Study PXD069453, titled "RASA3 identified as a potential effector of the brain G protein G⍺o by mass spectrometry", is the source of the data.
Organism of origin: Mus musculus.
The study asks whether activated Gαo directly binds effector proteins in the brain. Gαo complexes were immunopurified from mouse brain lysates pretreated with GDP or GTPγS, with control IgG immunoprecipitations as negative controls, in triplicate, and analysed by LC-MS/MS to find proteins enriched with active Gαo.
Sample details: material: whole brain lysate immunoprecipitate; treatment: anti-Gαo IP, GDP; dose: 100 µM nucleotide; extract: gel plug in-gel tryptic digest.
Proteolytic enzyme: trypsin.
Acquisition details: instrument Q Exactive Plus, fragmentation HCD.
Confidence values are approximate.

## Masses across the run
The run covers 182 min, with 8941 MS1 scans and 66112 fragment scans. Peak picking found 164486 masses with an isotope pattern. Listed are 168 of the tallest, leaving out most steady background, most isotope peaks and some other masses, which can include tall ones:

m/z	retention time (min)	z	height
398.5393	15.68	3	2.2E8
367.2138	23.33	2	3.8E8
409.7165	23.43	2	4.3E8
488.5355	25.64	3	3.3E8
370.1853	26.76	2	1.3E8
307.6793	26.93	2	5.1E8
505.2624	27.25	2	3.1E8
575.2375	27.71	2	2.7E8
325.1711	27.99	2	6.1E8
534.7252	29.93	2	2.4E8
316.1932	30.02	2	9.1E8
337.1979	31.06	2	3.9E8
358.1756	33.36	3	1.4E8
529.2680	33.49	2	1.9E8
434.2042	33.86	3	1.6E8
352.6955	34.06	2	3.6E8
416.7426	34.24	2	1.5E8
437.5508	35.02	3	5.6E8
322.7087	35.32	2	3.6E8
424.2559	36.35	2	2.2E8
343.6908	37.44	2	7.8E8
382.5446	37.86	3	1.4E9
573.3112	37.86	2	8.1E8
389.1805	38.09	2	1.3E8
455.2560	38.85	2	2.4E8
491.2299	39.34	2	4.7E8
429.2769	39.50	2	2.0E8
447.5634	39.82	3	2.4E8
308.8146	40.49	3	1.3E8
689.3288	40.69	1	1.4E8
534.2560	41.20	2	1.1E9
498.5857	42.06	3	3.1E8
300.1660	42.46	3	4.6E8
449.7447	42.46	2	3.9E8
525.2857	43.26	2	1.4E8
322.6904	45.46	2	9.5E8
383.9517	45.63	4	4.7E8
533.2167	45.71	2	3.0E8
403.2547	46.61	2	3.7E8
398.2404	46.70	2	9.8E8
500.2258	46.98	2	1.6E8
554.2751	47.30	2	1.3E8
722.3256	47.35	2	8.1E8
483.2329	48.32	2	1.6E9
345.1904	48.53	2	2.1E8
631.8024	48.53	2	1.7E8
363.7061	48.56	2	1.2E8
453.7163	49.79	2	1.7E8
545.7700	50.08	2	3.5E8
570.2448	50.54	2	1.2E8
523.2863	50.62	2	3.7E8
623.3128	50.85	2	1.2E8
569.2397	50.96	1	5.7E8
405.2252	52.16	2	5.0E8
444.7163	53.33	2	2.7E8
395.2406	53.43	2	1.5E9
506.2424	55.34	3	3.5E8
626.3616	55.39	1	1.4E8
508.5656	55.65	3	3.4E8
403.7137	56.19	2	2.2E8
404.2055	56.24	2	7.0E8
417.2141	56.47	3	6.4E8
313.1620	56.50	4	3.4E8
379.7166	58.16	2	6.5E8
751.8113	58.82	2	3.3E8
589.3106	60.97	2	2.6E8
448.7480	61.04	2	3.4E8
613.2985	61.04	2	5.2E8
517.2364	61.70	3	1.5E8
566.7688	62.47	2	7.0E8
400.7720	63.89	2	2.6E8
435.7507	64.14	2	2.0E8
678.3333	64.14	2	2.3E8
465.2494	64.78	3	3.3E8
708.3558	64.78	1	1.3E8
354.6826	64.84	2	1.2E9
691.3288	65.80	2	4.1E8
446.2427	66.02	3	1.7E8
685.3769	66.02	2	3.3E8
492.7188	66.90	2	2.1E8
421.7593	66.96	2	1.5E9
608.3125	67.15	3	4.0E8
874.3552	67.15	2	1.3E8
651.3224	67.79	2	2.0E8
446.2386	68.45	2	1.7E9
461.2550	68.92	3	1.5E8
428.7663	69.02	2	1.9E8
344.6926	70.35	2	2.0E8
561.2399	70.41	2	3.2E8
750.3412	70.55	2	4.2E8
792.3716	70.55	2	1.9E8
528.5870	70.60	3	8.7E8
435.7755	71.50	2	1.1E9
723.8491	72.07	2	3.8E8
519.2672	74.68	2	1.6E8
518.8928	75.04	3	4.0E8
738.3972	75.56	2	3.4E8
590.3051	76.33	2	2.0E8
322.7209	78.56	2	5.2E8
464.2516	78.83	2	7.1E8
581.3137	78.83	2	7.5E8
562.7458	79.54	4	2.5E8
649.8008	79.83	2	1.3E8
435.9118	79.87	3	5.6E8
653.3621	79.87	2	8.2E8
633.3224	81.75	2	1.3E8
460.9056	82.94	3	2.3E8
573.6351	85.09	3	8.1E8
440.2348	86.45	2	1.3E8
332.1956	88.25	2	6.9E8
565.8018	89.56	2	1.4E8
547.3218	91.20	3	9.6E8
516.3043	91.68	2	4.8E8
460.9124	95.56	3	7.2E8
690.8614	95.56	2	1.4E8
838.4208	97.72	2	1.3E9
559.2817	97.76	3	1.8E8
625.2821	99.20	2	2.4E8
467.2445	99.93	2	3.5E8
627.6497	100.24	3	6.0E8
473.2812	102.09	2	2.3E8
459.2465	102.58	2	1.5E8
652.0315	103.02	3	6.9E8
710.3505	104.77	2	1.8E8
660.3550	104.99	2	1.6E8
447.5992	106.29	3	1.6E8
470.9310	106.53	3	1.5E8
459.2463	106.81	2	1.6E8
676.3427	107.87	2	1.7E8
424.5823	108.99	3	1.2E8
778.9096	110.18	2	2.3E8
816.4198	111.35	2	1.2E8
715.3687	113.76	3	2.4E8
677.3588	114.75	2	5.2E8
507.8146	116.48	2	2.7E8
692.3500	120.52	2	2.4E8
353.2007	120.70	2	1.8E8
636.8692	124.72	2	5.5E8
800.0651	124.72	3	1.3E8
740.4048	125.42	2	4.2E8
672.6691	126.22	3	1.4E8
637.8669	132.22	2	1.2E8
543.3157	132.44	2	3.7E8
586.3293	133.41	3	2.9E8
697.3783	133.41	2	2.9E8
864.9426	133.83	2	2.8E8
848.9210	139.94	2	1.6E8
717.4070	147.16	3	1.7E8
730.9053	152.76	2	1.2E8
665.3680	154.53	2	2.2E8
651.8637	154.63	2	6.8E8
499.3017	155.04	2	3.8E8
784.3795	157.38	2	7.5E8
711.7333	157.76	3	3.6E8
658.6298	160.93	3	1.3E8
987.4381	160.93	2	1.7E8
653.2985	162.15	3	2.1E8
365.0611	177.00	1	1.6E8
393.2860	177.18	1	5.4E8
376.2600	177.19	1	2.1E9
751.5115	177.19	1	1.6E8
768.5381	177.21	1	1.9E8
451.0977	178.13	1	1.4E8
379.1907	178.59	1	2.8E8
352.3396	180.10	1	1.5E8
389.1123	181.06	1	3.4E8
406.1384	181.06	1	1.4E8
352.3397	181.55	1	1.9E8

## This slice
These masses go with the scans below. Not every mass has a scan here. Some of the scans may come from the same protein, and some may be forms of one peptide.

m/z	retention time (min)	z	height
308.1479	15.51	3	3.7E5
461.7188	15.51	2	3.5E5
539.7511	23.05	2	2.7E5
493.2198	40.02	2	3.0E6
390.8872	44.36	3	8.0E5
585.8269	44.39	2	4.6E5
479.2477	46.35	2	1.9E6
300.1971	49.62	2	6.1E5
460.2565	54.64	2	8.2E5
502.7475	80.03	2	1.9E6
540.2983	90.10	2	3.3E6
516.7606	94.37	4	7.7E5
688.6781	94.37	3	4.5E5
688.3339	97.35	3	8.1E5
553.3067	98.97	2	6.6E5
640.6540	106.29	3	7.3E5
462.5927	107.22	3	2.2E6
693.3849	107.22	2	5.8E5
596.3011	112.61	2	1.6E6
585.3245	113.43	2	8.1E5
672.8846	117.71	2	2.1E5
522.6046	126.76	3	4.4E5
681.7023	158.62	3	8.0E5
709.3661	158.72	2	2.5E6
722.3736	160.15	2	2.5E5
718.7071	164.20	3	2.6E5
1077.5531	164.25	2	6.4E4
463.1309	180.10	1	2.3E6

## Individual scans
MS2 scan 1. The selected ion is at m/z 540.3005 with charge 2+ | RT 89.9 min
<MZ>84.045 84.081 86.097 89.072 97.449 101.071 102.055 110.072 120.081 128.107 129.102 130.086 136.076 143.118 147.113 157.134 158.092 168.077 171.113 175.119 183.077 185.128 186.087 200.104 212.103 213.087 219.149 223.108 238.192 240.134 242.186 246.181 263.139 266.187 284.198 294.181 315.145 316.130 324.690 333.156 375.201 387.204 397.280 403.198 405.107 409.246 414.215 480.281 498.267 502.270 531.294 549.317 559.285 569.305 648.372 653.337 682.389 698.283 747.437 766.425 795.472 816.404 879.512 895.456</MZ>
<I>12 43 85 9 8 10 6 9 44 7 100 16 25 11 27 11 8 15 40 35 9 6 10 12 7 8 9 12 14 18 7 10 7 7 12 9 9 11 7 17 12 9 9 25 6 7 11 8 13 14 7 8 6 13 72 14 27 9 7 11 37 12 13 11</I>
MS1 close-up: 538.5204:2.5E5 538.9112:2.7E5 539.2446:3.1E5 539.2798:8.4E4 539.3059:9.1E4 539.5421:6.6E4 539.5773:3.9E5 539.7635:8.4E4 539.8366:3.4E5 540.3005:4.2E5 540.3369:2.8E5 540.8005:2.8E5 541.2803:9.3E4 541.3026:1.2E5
Plausible peptides:
1) QGFVPAAYVK: 0.99
Identified fragments: {"Imm-Q-NH3": 84.045, "Imm-K-NH3": 84.081, "a1": 101.071, "Imm-F": 120.081, "y1-H2O": 129.102, "y1-NH3": 130.086, "Imm-Y": 136.076, "y1": 147.113, "a2": 158.092, "b2-H2O": 168.077, "b2": 186.087, "int(PAA)": 240.134, "y2": 246.181, "b3-H2O": 315.145, "b3-NH3": 316.130, "y6(2+)": 324.690, "b3": 333.156, "int(PAAY)": 403.198, "y3": 409.246, "b4-H2O": 414.215, "y4": 480.281, "prec-H2O(2+)": 531.294, "y6": 648.372, "b7-H2O": 653.337, "y7": 747.437, "b8-H2O": 816.404}

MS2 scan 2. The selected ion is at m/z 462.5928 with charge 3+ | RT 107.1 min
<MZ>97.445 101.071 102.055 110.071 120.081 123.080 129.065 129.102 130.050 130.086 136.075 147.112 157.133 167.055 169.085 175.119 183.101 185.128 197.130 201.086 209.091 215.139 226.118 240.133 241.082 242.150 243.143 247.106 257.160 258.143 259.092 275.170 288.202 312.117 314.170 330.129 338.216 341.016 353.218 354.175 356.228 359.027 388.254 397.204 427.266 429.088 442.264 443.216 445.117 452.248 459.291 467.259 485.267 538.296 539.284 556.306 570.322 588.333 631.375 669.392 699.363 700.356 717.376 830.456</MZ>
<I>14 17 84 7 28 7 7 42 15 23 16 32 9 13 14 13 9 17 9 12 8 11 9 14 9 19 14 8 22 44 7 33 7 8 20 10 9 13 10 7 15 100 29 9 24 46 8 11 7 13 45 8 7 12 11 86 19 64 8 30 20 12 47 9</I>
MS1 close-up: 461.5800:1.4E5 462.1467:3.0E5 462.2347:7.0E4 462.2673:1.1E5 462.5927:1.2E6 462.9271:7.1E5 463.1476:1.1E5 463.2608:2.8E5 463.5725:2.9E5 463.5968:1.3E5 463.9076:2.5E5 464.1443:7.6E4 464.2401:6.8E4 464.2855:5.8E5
Plausible peptides:
1) NKLAELEEALQK: 0.99
Identified fragments: {"Imm-Q": 101.071, "Imm-E": 102.055, "y1-H2O": 129.102, "y1-NH3": 130.086, "y1": 147.112, "int(LA-CO)": 157.133, "int(LA)": 185.128, "int(AE)": 201.086, "b2-NH3": 226.118, "int(EE-H2O)": 241.082, "int(LQ)": 242.150, "b2": 243.143, "y2-H2O": 257.160, "y2-NH3": 258.143, "int(EE)": 259.092, "y2": 275.170, "int(EEA-H2O)": 312.117, "int(LAE)": 314.170, "int(EEA)": 330.129, "b3-H2O": 338.216, "b3": 356.228, "y3": 388.254, "b4": 427.266, "y4-NH3": 442.264, "y4": 459.291, "b5-H2O": 538.296, "b5-NH3": 539.284, "b5": 556.306, "y5-H2O": 570.322, "y5": 588.333, "b6": 669.392, "y6-H2O": 699.363, "y6": 717.376, "y7": 830.456}

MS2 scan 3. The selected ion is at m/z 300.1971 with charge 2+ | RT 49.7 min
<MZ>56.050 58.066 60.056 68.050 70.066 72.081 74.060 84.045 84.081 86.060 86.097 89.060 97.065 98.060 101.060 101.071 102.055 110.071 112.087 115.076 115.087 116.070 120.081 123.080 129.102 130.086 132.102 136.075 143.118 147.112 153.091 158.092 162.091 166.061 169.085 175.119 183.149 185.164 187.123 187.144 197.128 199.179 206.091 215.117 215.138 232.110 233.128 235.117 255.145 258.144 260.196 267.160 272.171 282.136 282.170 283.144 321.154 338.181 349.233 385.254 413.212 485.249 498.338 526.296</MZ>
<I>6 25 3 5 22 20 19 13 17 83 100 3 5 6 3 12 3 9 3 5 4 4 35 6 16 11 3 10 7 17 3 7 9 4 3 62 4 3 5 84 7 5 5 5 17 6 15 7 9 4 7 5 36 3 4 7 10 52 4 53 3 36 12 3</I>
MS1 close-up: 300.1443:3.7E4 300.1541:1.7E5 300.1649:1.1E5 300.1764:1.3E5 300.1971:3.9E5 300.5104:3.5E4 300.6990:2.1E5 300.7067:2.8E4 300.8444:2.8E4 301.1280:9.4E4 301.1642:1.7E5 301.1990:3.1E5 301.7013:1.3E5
Plausible peptides: none found

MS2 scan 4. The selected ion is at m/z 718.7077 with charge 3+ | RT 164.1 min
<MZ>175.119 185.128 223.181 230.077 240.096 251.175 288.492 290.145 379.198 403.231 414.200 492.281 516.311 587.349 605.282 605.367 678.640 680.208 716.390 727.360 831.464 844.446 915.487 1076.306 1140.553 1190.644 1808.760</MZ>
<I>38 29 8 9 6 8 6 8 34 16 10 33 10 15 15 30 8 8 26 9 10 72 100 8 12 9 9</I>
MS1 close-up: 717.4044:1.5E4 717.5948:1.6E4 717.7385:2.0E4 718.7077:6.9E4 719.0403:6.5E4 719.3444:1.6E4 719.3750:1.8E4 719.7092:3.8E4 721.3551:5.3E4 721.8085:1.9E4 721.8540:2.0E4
Plausible peptides:
1) ALINADELANDVAGAEALLDR: 0.99
Identified fragments: {"y1": 175.119, "b2": 185.128, "int(ND)": 230.077, "y2": 290.145, "y3": 403.231, "int(INAD)": 414.200, "y4": 516.311, "y5": 587.349, "y6": 716.390, "b7": 727.360, "y8": 844.446, "y9": 915.487, "b11": 1140.553}

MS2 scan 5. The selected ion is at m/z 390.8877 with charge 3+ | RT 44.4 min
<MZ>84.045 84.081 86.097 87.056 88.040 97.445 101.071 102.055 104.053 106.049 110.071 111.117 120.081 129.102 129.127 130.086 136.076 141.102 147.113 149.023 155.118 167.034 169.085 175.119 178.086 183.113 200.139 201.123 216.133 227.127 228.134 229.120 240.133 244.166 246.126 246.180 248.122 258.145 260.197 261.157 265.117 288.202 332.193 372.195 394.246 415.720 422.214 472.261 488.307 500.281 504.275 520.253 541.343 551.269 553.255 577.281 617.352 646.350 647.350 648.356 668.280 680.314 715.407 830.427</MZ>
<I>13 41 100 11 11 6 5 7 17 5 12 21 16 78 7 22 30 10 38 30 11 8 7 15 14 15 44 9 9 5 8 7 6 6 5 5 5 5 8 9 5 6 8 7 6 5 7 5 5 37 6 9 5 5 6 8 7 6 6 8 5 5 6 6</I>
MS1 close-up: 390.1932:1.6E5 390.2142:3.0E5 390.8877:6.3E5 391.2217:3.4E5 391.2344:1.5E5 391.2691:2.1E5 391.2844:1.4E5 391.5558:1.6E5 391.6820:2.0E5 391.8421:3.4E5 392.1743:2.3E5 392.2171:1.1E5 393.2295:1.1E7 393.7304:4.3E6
Plausible peptides:
1) NILDSKPAANK: 0.99
Identified fragments: {"Imm-K-NH3": 84.081, "Imm-L/I": 86.097, "a1": 87.056, "Imm-D": 88.040, "y1-H2O": 129.102, "y1-NH3": 130.086, "y1": 147.113, "a2": 200.139, "b2": 228.134, "int(PAA)": 240.133, "y2": 261.157, "y3": 332.193, "y8(2+)": 415.720, "y9(2+)": 472.261, "y5": 500.281, "y7": 715.407, "y8": 830.427}

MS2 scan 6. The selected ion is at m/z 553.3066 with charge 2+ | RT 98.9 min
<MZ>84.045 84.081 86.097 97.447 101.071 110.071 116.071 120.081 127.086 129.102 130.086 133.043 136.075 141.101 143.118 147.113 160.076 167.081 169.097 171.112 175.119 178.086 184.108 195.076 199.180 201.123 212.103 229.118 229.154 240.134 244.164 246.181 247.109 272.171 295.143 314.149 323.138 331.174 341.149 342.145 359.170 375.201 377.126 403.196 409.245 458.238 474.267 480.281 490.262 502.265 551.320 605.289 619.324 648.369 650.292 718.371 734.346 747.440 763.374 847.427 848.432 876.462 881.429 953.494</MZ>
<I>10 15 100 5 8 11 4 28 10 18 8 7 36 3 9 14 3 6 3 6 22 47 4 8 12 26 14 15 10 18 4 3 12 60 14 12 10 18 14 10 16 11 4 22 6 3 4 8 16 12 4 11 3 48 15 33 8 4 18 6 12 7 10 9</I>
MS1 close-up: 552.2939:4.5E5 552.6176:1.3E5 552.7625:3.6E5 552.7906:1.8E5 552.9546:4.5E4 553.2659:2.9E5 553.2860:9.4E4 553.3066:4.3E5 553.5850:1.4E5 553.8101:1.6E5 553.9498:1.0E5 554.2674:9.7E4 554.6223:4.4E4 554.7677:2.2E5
Relative to scan 1, the neutral mass is about 26.01 Da heavier. Recurring here: that scan's y1, y2, y3, y4, y6 and y7. Shifted by that mass: that scan's b2 to 212.103, b3 to 359.170.
Plausible peptides:
1) [Delta:H(2)C(2)]-QGFVPAAYVK: 0.85
2) other: 0.15
Identified fragments: {"Imm-Q-NH3": 84.045, "Imm-K-NH3": 84.081, "Imm-Q": 101.071, "Imm-F": 120.081, "a1": 127.086, "y1-H2O": 129.102, "y1-NH3": 130.086, "Imm-Y": 136.075, "y1": 147.113, "a2": 184.108, "b2-NH3": 195.076, "b2": 212.103, "y2-NH3": 229.154, "int(PAA)": 240.134, "y2": 246.181, "a3": 331.174, "b3-NH3": 342.145, "b3": 359.170, "int(PAAY)": 403.196, "y3": 409.245, "b4": 458.238, "y4": 480.281, "int(PAAYV)": 502.265, "y5": 551.320, "y6": 648.369, "y7": 747.440}

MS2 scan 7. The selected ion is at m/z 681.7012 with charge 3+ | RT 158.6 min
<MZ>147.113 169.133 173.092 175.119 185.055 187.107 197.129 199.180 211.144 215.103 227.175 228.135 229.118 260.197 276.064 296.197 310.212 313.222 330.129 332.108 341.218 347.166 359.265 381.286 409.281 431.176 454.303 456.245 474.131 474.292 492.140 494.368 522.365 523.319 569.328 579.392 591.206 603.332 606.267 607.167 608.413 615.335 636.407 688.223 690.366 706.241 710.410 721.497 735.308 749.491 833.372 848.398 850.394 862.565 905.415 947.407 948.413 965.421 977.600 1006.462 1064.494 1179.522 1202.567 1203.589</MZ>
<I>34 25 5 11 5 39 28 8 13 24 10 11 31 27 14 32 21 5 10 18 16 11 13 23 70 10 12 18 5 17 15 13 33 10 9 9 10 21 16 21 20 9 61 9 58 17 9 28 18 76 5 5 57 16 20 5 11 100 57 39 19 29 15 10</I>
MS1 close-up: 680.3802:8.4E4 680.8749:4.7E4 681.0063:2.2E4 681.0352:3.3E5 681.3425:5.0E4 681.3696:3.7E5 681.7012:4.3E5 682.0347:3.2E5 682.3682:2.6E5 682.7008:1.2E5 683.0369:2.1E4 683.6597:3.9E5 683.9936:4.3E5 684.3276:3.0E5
Plausible peptides:
1) ATSELILLPVTGLEC[Carbamidomethyl]VGDR: 0.90
Identified fragments: {"b2": 173.092, "y1": 175.119, "y3": 347.166, "y5": 606.267, "b6": 615.335, "b7-H2O": 710.410, "y6": 735.308, "y7": 848.398, "y8": 905.415, "y9": 1006.462}

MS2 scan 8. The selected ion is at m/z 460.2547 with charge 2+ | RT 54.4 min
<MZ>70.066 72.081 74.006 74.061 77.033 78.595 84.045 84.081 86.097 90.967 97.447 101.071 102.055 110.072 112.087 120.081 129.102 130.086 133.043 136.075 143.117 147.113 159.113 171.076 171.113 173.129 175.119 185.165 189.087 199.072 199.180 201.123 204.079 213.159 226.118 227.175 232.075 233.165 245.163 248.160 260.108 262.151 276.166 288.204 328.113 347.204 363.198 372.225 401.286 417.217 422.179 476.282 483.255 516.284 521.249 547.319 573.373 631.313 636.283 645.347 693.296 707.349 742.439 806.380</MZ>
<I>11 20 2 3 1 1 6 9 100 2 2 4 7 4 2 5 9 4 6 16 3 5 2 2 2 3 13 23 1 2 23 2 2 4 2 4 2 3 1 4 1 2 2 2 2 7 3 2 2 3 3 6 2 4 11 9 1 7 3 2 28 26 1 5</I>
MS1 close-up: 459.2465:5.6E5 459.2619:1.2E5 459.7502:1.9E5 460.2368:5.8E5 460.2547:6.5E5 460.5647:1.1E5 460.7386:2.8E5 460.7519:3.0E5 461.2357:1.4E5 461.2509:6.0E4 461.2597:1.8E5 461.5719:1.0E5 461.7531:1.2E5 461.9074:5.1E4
Plausible peptides:
1) VIC[Carbamidomethyl]ALTSR: 0.99
Identified fragments: {"Imm-V": 72.081, "Imm-T": 74.061, "Imm-L/I": 86.097, "Imm-R-NH3": 112.087, "Imm-C(cam)": 133.043, "int(TS-H2O)": 171.076, "y1": 175.119, "a2": 185.165, "int(TS)": 189.087, "int(C[Carbamidomethyl]A-CO)": 204.079, "b2": 213.159, "int(C[Carbamidomethyl]A)": 232.075, "y2": 262.151, "y3": 363.198, "y4": 476.282, "y5": 547.319, "y6": 707.349}
Probable second peptide in the scan: LLGDVSC[Carbamidomethyl]R, 2+, precursor 460.24. Ions: b2 227.175, y3 422.179, y4 521.249, y6 693.296, y7 806.380

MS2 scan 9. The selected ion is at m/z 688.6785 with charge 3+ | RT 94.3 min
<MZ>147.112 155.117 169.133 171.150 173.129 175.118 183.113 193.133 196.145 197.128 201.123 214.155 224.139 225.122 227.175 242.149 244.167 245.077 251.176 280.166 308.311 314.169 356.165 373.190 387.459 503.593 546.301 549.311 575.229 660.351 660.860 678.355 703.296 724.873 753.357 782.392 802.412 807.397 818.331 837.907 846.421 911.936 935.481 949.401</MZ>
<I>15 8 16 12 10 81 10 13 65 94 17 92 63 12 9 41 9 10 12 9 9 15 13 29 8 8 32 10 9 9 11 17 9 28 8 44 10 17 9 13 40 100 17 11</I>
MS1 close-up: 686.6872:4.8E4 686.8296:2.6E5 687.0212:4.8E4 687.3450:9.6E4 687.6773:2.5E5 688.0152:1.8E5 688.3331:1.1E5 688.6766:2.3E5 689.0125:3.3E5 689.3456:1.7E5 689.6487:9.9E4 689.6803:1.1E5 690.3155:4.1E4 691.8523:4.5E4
Plausible peptides:
1) QLMQDELDRKEEQVFR: 0.99
Identified fragments: {"y1": 175.118, "a2": 214.155, "b2-H2O": 224.139, "b2-NH3": 225.122, "b2": 242.149, "int(DE)": 245.077, "b3-NH3": 356.165, "b3": 373.190, "y8(2+)": 546.301, "y4": 549.311, "y10(2+)": 660.351, "y5": 678.355, "y11(2+)": 724.873, "y12(2+)": 782.392, "y6": 807.397, "y13-NH3(2+)": 837.907, "y13(2+)": 846.421, "y14(2+)": 911.936, "y7": 935.481}

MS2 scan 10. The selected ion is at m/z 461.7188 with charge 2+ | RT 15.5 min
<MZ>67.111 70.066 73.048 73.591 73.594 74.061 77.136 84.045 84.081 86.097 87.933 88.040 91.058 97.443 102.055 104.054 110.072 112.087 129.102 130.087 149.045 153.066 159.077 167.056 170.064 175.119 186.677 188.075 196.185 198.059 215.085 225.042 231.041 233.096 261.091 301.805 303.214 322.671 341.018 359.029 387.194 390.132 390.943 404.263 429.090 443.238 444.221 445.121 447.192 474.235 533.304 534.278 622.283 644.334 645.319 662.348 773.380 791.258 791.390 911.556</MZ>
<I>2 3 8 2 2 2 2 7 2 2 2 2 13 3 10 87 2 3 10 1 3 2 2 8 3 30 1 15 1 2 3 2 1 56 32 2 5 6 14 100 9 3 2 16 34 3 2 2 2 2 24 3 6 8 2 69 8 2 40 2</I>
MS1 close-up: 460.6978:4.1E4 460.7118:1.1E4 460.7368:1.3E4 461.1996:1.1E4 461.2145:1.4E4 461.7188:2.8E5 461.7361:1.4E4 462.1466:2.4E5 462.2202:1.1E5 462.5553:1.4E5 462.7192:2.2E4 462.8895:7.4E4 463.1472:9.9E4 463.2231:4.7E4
Plausible peptides:
1) MEEETKR: 0.99
Identified fragments: {"Imm-T": 74.061, "Imm-E-H2O": 84.045, "Imm-K-NH3": 84.081, "Imm-E": 102.055, "Imm-M": 104.054, "Imm-R-NH3": 112.087, "y1": 175.119, "a2": 233.096, "b2": 261.091, "y2": 303.214, "y5-H2O(2+)": 322.671, "y6-H2O(2+)": 387.194, "b3": 390.132, "y3": 404.263, "y4": 533.304, "y5-H2O": 644.334, "y5-NH3": 645.319, "y5": 662.348, "y6-H2O": 773.380, "y6": 791.390}

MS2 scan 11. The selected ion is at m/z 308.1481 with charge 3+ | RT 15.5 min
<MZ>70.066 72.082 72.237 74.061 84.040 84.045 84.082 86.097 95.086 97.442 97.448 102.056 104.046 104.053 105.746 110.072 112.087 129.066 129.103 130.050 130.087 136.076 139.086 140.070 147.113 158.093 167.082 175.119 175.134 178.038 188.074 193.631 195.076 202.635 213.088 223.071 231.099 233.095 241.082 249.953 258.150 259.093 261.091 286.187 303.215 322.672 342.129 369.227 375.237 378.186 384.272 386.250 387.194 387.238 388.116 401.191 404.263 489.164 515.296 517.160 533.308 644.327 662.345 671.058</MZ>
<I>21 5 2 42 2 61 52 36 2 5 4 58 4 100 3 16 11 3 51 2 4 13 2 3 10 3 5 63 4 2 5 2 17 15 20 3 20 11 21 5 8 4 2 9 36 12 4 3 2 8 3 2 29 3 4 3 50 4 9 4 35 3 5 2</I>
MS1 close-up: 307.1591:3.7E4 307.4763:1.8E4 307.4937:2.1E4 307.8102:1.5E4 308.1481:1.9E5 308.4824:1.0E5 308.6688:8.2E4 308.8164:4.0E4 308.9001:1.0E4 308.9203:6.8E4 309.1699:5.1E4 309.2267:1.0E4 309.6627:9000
Same neutral mass as scan 10, at another charge and at about the same time. Recurring here: scan 10's b2, y1, y2, y3, y4 and y5.
Plausible peptides:
1) MEEETKR: 0.98
Identified fragments: {"Imm-T": 74.061, "Imm-E-H2O": 84.045, "Imm-K-NH3": 84.082, "Imm-E": 102.056, "Imm-M": 104.053, "Imm-R-NH3": 112.087, "y1-NH3": 158.093, "y1": 175.119, "y3-H2O(2+)": 193.631, "y3(2+)": 202.635, "int(ET-H2O)": 213.088, "int(ET)": 231.099, "a2": 233.095, "int(EE-H2O)": 241.082, "y4-H2O(2+)": 258.150, "int(EE)": 259.093, "b2": 261.091, "y2-NH3": 286.187, "y2": 303.215, "y5-H2O(2+)": 322.672, "y3-H2O": 386.250, "y6-H2O(2+)": 387.194, "y3-NH3": 387.238, "y3": 404.263, "y4-H2O": 515.296, "y4": 533.308, "y5": 662.345}

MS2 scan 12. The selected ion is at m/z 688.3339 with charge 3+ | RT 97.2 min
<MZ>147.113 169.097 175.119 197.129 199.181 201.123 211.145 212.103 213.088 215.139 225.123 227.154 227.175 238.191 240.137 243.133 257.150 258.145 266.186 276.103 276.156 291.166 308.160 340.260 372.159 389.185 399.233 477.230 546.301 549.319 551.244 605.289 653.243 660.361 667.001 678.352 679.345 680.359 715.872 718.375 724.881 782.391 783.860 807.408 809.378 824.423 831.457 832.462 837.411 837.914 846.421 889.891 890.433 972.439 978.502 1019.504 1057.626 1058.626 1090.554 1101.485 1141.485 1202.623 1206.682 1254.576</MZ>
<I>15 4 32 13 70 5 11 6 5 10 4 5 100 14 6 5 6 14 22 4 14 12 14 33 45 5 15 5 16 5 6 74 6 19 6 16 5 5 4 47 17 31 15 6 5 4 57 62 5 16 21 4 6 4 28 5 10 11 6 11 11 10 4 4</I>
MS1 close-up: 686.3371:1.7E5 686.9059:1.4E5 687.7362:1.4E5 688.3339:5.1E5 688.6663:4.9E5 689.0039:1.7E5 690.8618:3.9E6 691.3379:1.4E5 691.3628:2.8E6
Compared with scan 9, the neutral mass is about 1.03 Da lighter. Recurring here: scan 9's y4, y5, y6, y8(2+), y10(2+), y11(2+), y12(2+) and y13(2+). Moved by the same mass: that scan's b3 to 372.159.
Plausible peptides:
1) [Gln->pyro-Glu]-QLM[Oxidation]QDELDRKEEQVFR: 0.99
Identified fragments: {"y1": 175.119, "a2": 197.129, "b2": 225.123, "b3-CH4SO": 308.160, "b3": 372.159, "int(LM[Oxidation]Q)": 389.185, "y8(2+)": 546.301, "y4": 549.319, "b5-CH4SO": 551.244, "y10(2+)": 660.361, "prec-CH4SO(3+)": 667.001, "y5": 678.352, "y11-H2O(2+)": 715.872, "y11(2+)": 724.881, "y12(2+)": 782.391, "y6": 807.408, "y13-H2O(2+)": 837.411, "y13-NH3(2+)": 837.914, "y13(2+)": 846.421}

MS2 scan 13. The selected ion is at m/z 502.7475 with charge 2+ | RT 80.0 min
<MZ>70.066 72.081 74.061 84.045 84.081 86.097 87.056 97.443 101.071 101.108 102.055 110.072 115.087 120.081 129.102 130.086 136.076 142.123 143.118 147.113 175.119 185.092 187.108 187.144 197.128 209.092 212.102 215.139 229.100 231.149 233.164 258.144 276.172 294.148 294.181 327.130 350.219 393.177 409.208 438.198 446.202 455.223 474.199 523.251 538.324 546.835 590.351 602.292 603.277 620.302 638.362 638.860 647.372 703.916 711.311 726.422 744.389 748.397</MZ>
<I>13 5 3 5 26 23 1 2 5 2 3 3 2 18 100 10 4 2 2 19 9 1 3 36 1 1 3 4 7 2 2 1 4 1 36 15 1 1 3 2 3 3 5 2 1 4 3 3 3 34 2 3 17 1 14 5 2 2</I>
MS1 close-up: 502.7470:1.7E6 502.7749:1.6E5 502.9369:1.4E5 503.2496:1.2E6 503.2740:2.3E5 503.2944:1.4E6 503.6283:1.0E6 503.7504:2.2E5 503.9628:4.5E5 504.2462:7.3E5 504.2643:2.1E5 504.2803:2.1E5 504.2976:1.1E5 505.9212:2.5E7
Plausible peptides:
1) C[Pyro-carbamidomethyl]IKPNDFK: 0.75
2) other: 0.25
Identified fragments: {"Imm-P": 70.066, "Imm-K-NH3": 84.081, "Imm-L/I": 86.097, "Imm-N": 87.056, "Imm-K": 101.108, "Imm-F": 120.081, "y1-H2O": 129.102, "y1-NH3": 130.086, "y1": 147.113, "a2": 229.100, "y2-H2O": 276.172, "y2": 294.181, "int(PND)": 327.130, "y3": 409.208, "int(KPND)": 455.223, "int(PNDF)": 474.199, "y4": 523.251, "y5-H2O": 602.292, "y5-NH3": 603.277, "y5": 620.302, "b6": 711.311, "y6": 748.397}

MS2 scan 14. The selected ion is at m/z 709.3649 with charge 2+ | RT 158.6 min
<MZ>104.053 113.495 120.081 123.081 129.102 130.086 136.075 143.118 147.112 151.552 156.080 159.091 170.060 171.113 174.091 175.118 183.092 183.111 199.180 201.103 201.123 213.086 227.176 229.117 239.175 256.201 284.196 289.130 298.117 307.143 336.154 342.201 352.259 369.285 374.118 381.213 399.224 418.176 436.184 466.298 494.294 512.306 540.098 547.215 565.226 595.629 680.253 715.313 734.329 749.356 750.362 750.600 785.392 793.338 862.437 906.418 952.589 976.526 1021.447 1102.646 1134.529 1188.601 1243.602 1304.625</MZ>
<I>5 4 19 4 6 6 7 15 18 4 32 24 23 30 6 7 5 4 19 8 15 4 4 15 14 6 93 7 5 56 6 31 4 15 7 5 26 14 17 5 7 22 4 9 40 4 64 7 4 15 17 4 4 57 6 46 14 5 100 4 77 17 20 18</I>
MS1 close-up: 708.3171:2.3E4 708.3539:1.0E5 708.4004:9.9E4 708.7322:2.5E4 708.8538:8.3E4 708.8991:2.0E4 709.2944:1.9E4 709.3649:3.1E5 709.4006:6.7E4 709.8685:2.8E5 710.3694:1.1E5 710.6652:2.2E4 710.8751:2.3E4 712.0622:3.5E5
Plausible peptides:
1) LGILDLLDEEC[Carbamidomethyl]K: 0.99
Identified fragments: {"y1-H2O": 129.102, "y1-NH3": 130.086, "a2": 143.118, "y1": 147.112, "b2": 171.113, "int(IL-CO)": 199.180, "int(LD-CO)": 201.123, "int(IL)": 227.176, "int(LD)": 229.117, "a3": 256.201, "b3": 284.196, "y2-H2O": 289.130, "y2": 307.143, "int(ILD)": 342.201, "int(DEE)": 374.118, "int(GILD)": 399.224, "y3-H2O": 418.176, "y3": 436.184, "b5-H2O": 494.294, "b5": 512.306, "y4-H2O": 547.215, "y4": 565.226, "y5": 680.253, "y6": 793.338, "y7": 906.418, "y8": 1021.447, "y9": 1134.529, "y11": 1304.625}

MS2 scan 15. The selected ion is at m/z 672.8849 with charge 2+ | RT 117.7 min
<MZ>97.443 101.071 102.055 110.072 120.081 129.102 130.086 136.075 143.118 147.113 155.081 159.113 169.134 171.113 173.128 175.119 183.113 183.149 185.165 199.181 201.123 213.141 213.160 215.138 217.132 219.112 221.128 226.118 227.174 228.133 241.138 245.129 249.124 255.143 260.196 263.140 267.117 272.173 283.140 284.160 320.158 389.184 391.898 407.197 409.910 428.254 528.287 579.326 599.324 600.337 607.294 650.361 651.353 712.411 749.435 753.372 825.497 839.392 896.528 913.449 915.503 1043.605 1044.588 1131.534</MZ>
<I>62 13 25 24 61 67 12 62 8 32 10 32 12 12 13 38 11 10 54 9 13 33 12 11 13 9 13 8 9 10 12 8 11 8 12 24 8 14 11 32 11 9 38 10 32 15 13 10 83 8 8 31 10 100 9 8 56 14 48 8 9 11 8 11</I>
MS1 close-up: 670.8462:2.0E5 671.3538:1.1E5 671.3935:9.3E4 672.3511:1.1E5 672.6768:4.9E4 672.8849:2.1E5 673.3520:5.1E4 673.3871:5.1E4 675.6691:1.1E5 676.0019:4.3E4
Plausible peptides:
1) LSTFAILAQQPR: 0.99
Identified fragments: {"Imm-Q": 101.071, "Imm-F": 120.081, "a2": 173.128, "y1": 175.119, "b2-H2O": 183.113, "b2": 201.123, "y2-NH3": 255.143, "y2": 272.173, "b3-H2O": 284.160, "int(TFA)": 320.158, "y4": 528.287, "y5": 599.324, "y6": 712.411, "y7": 825.497, "y8": 896.528, "y9": 1043.605}

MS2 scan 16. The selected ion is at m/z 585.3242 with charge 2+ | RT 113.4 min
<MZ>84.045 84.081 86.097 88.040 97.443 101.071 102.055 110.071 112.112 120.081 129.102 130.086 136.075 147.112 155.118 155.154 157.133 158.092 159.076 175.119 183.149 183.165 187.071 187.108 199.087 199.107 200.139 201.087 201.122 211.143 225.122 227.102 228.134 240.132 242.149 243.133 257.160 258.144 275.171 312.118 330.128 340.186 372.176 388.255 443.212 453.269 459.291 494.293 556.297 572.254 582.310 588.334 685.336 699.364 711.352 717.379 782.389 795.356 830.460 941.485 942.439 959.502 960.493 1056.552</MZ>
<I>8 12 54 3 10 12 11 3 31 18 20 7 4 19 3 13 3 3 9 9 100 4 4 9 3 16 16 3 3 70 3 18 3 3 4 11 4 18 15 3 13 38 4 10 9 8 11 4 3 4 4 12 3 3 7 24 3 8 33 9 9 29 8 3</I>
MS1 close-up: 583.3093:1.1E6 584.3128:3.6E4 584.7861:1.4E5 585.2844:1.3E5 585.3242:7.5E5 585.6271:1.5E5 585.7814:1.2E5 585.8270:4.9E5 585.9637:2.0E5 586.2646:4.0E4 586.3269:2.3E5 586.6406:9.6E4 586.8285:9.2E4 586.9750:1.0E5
Compared with scan 2, this peptide measures about 216.12 Da lighter. Recurring here: that scan's y1, y2, y3, y4, y5, y6 and y7. Shifted by that mass: that scan's b4 to 211.143 (b2 here), b5 to 340.186 (b3 here), b6 to 453.269 (b4 here).
Plausible peptides:
1) [Delta:H(2)C(2)]-LAELEEALQK: 0.75
2) other: 0.25
Identified fragments: {"Imm-E-H2O": 84.045, "Imm-K-NH3": 84.081, "Imm-L/I": 86.097, "Imm-Q": 101.071, "Imm-E": 102.055, "a1": 112.112, "y1-H2O": 129.102, "y1-NH3": 130.086, "y1": 147.112, "a2": 183.149, "int(AE)": 201.087, "b2": 211.143, "int(EL-H2O)": 225.122, "int(LQ)": 242.149, "int(EL)": 243.133, "y2-H2O": 257.160, "y2-NH3": 258.144, "y2": 275.171, "int(EEA-H2O)": 312.118, "int(EEA)": 330.128, "b3": 340.186, "int(ELE)": 372.176, "y3": 388.255, "int(AELE)": 443.212, "b4": 453.269, "y4": 459.291, "b5": 582.310, "y5": 588.334, "y6-H2O": 699.364, "b6": 711.352, "y6": 717.379, "b7": 782.389, "y7": 830.460, "y8-H2O": 941.485, "y8": 959.502}

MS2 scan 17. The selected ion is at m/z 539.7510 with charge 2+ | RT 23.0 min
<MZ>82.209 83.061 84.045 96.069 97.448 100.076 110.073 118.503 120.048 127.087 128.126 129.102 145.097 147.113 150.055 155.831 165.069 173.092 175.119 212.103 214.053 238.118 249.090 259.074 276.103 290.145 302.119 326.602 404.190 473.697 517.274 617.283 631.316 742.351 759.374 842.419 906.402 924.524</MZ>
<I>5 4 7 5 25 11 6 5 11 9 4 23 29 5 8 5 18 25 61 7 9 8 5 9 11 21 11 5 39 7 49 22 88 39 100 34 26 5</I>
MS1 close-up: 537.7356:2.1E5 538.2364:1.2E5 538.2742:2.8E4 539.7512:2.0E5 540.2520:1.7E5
Plausible peptides:
1) ATM[Oxidation]QNLNDR: 0.99
Identified fragments: {"Imm-Q-NH3": 84.045, "a2": 145.097, "b2": 173.092, "y1": 175.119, "int(TM[Oxidation])": 249.090, "int(M[Oxidation]Q)": 276.103, "y2": 290.145, "b3-H2O": 302.119, "y3": 404.190, "y4": 517.274, "y5": 631.316, "y6-NH3": 742.351, "y6": 759.374, "y7-CH4SO": 842.419, "y7": 906.402}

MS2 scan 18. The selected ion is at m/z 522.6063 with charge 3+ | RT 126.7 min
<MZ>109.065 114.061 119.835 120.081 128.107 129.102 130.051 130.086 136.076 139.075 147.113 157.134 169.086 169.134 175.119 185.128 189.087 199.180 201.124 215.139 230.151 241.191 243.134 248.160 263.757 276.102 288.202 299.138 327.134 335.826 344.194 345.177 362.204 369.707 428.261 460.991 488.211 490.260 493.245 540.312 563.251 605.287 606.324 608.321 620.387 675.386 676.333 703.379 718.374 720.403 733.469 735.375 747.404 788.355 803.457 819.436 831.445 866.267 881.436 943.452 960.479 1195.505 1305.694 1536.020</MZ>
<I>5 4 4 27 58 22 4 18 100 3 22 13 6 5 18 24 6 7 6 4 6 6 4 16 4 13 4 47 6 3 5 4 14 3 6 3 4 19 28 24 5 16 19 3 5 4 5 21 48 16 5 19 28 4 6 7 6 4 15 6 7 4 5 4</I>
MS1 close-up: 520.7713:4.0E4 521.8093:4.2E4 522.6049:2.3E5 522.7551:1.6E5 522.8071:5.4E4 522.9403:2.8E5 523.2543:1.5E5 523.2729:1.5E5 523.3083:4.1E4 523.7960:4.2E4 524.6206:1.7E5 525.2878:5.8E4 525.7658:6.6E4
Plausible peptides:
1) [Formyl]-LLREYQELMNTK: 0.80
2) other: 0.20
Identified fragments: {"y1-H2O": 129.102, "y1-NH3": 130.086, "Imm-Y": 136.076, "y1": 147.113, "y2-H2O": 230.151, "y2": 248.160, "y3-H2O": 344.194, "y3-NH3": 345.177, "y3": 362.204, "y4": 493.245, "b4": 540.312, "y5": 606.324, "a5": 675.386, "b5": 703.379, "y6": 735.375, "b6": 831.445, "b7-NH3": 943.452, "b7": 960.479}

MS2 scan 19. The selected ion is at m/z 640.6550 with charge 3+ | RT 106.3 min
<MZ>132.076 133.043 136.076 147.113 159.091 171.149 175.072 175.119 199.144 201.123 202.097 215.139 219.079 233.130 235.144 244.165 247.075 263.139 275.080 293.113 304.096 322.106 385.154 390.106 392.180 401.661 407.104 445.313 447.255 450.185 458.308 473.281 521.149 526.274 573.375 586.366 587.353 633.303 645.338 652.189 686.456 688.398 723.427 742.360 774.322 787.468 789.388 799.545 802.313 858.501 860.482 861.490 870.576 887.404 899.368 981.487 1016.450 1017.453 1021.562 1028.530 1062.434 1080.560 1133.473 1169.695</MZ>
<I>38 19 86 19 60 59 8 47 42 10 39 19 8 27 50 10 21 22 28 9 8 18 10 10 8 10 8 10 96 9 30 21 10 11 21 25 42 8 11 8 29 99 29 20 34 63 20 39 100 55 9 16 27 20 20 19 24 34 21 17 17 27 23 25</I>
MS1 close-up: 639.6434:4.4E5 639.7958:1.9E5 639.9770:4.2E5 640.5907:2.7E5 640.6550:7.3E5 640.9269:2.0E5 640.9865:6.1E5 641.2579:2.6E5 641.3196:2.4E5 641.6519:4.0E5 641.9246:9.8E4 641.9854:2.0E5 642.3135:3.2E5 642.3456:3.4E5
Plausible peptides:
1) NC[Carbamidomethyl]DMMVGNQALIQGLKK: 0.90
Identified fragments: {"Imm-C(cam)": 133.043, "y1": 147.113, "b2": 275.080, "b3": 390.106, "y4": 445.313, "b4": 521.149, "y5": 573.375, "b5": 652.189, "y6": 686.456, "y7": 799.545, "y8": 870.576, "y11": 1169.695}

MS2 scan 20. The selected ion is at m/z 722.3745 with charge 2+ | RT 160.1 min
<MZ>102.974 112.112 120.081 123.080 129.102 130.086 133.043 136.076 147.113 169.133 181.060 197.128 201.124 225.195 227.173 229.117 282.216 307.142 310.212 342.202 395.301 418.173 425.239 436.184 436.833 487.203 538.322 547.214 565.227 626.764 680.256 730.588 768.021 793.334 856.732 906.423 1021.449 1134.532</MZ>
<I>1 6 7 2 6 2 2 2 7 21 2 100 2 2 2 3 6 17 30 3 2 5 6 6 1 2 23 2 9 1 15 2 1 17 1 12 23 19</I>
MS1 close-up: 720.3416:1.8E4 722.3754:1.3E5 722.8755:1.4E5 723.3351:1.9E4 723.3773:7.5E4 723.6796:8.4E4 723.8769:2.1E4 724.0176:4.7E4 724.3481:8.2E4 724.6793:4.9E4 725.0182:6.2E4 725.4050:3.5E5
Compared with scan 14, the neutral mass is about 26.02 Da heavier. Recurring here: scan 14's y2, y3, y4, y5, y6, y7, y8 and y9. Shifted by that mass: that scan's b2 to 197.128, b3 to 310.212, b5 to 538.322.
Plausible peptides:
1) [Delta:H(2)C(2)]-LGILDLLDEEC[Carbamidomethyl]K: 0.90
Identified fragments: {"a1": 112.112, "y1-H2O": 129.102, "y1-NH3": 130.086, "Imm-C(cam)": 133.043, "y1": 147.113, "a2": 169.133, "b2": 197.128, "int(LD-CO)": 201.124, "int(IL)": 227.173, "int(LD)": 229.117, "a3": 282.216, "y2": 307.142, "b3": 310.212, "int(ILD)": 342.202, "y3-H2O": 418.173, "y3": 436.184, "int(LDEE)": 487.203, "b5": 538.322, "y4-H2O": 547.214, "y4": 565.227, "y5": 680.256, "y6": 793.334, "y7": 906.423, "y8": 1021.449, "y9": 1134.532}

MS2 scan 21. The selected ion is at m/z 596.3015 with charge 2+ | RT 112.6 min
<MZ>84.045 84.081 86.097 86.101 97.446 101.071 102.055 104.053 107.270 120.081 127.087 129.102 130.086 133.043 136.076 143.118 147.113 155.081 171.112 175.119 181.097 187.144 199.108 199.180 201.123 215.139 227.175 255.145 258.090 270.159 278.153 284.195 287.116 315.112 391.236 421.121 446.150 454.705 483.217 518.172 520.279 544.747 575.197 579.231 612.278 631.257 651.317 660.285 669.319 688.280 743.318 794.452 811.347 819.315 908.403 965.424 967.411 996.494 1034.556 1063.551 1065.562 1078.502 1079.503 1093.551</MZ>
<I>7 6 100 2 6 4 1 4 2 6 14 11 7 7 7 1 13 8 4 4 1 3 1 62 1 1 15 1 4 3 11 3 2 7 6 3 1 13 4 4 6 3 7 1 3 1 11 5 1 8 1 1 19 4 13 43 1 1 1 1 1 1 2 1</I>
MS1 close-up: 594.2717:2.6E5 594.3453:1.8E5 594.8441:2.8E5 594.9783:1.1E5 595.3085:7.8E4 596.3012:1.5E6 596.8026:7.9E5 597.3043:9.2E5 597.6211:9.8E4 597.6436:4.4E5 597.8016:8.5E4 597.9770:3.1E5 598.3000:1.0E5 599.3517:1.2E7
Plausible peptides:
1) LLGPC[Carbamidomethyl]MEIMK: 0.99
Identified fragments: {"Imm-E-H2O": 84.045, "Imm-K-NH3": 84.081, "Imm-L/I": 86.097, "Imm-E": 102.055, "Imm-M": 104.053, "int(GP-CO)": 127.087, "y1-H2O": 129.102, "y1-NH3": 130.086, "Imm-C(cam)": 133.043, "int(LG-CO)": 143.118, "y1": 147.113, "int(GP)": 155.081, "int(LG)": 171.112, "a2": 199.180, "b2": 227.175, "int(PC[Carbamidomethyl])": 258.090, "y2": 278.153, "b3": 284.195, "int(GPC[Carbamidomethyl])": 315.112, "y3": 391.236, "int(C[Carbamidomethyl]ME)": 421.121, "int(GPC[Carbamidomethyl]M)": 446.150, "y7(2+)": 454.705, "y8(2+)": 483.217, "int(PC[Carbamidomethyl]ME)": 518.172, "y4": 520.279, "int(PC[Carbamidomethyl]MEI)": 631.257, "y5": 651.317, "y6": 811.347, "y7": 908.403, "y8": 965.424, "y9": 1078.502, "y9 M+1": 1079.503}

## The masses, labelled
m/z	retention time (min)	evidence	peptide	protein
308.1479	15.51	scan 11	MEEETKR	Pitpna
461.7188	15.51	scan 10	MEEETKR	Pitpna
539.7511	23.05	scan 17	ATM[Oxidation]QNLNDR	Krt17 (or a close relative), a contaminant
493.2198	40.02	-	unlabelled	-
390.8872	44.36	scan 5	NILDSKPAANK	Coro1c
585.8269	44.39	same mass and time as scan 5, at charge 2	NILDSKPAANK	Coro1c
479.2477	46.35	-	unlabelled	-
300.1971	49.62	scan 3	unlabelled	-
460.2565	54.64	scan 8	VIC[Carbamidomethyl]ALTSR	Ralgapb
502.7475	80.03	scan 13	C[Pyro-carbamidomethyl]IKPNDFK (uncertain)	Myo5a, if the peptide is right
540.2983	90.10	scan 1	QGFVPAAYVK	Sptan1
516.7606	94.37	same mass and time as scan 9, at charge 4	QLMQDELDRKEEQVFR	Myo5a
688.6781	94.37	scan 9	QLMQDELDRKEEQVFR	Myo5a
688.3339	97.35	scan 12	[Gln->pyro-Glu]-QLM[Oxidation]QDELDRKEEQVFR	Myo5a
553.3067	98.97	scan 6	[Delta:H(2)C(2)]-QGFVPAAYVK	Sptan1
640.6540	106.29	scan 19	NC[Carbamidomethyl]DMMVGNQALIQGLKK	Ugt8
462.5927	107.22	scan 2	NKLAELEEALQK	KRT5 of Homo sapiens (or a close relative), a contaminant
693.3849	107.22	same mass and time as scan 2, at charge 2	NKLAELEEALQK	KRT5 of Homo sapiens (or a close relative), a contaminant
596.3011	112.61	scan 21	LLGPC[Carbamidomethyl]MEIMK	Prkar2b
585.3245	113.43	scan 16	[Delta:H(2)C(2)]-LAELEEALQK (uncertain)	KRT5 of Homo sapiens (or a close relative), a contaminant, if the peptide is right
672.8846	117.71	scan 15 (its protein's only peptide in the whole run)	LSTFAILAQQPR	Adgrb3 (rests on one peptide)
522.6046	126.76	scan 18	[Formyl]-LLREYQELMNTK (uncertain)	KRT5 of Homo sapiens (or a close relative), a contaminant, if the peptide is right
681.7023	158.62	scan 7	ATSELILLPVTGLEC[Carbamidomethyl]VGDR	Wdr6
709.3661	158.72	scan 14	LGILDLLDEEC[Carbamidomethyl]K	Myo5a (or a close relative)
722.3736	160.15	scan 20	[Delta:H(2)C(2)]-LGILDLLDEEC[Carbamidomethyl]K	Myo5a (or a close relative)
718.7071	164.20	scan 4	ALINADELANDVAGAEALLDR	Sptan1
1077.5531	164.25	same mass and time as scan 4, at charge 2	ALINADELANDVAGAEALLDR	Sptan1
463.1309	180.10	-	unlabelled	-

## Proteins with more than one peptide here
- Scans 1, 4 and 6: 2 peptides of Spectrin alpha chain, non-erythrocytic 1 (Sptan1, P16546). These scans cover residues 382-402 and 1013-1022 of its 2472 residues.
- Scans 9, 12, 14 and 20: 2 peptides of Unconventional myosin-Va (Myo5a, Q99104). These scans cover residues 503-514 and 1170-1185 of its 1853 residues. 1 of the peptides could also come from a close relative. Scan 13 may belong here too.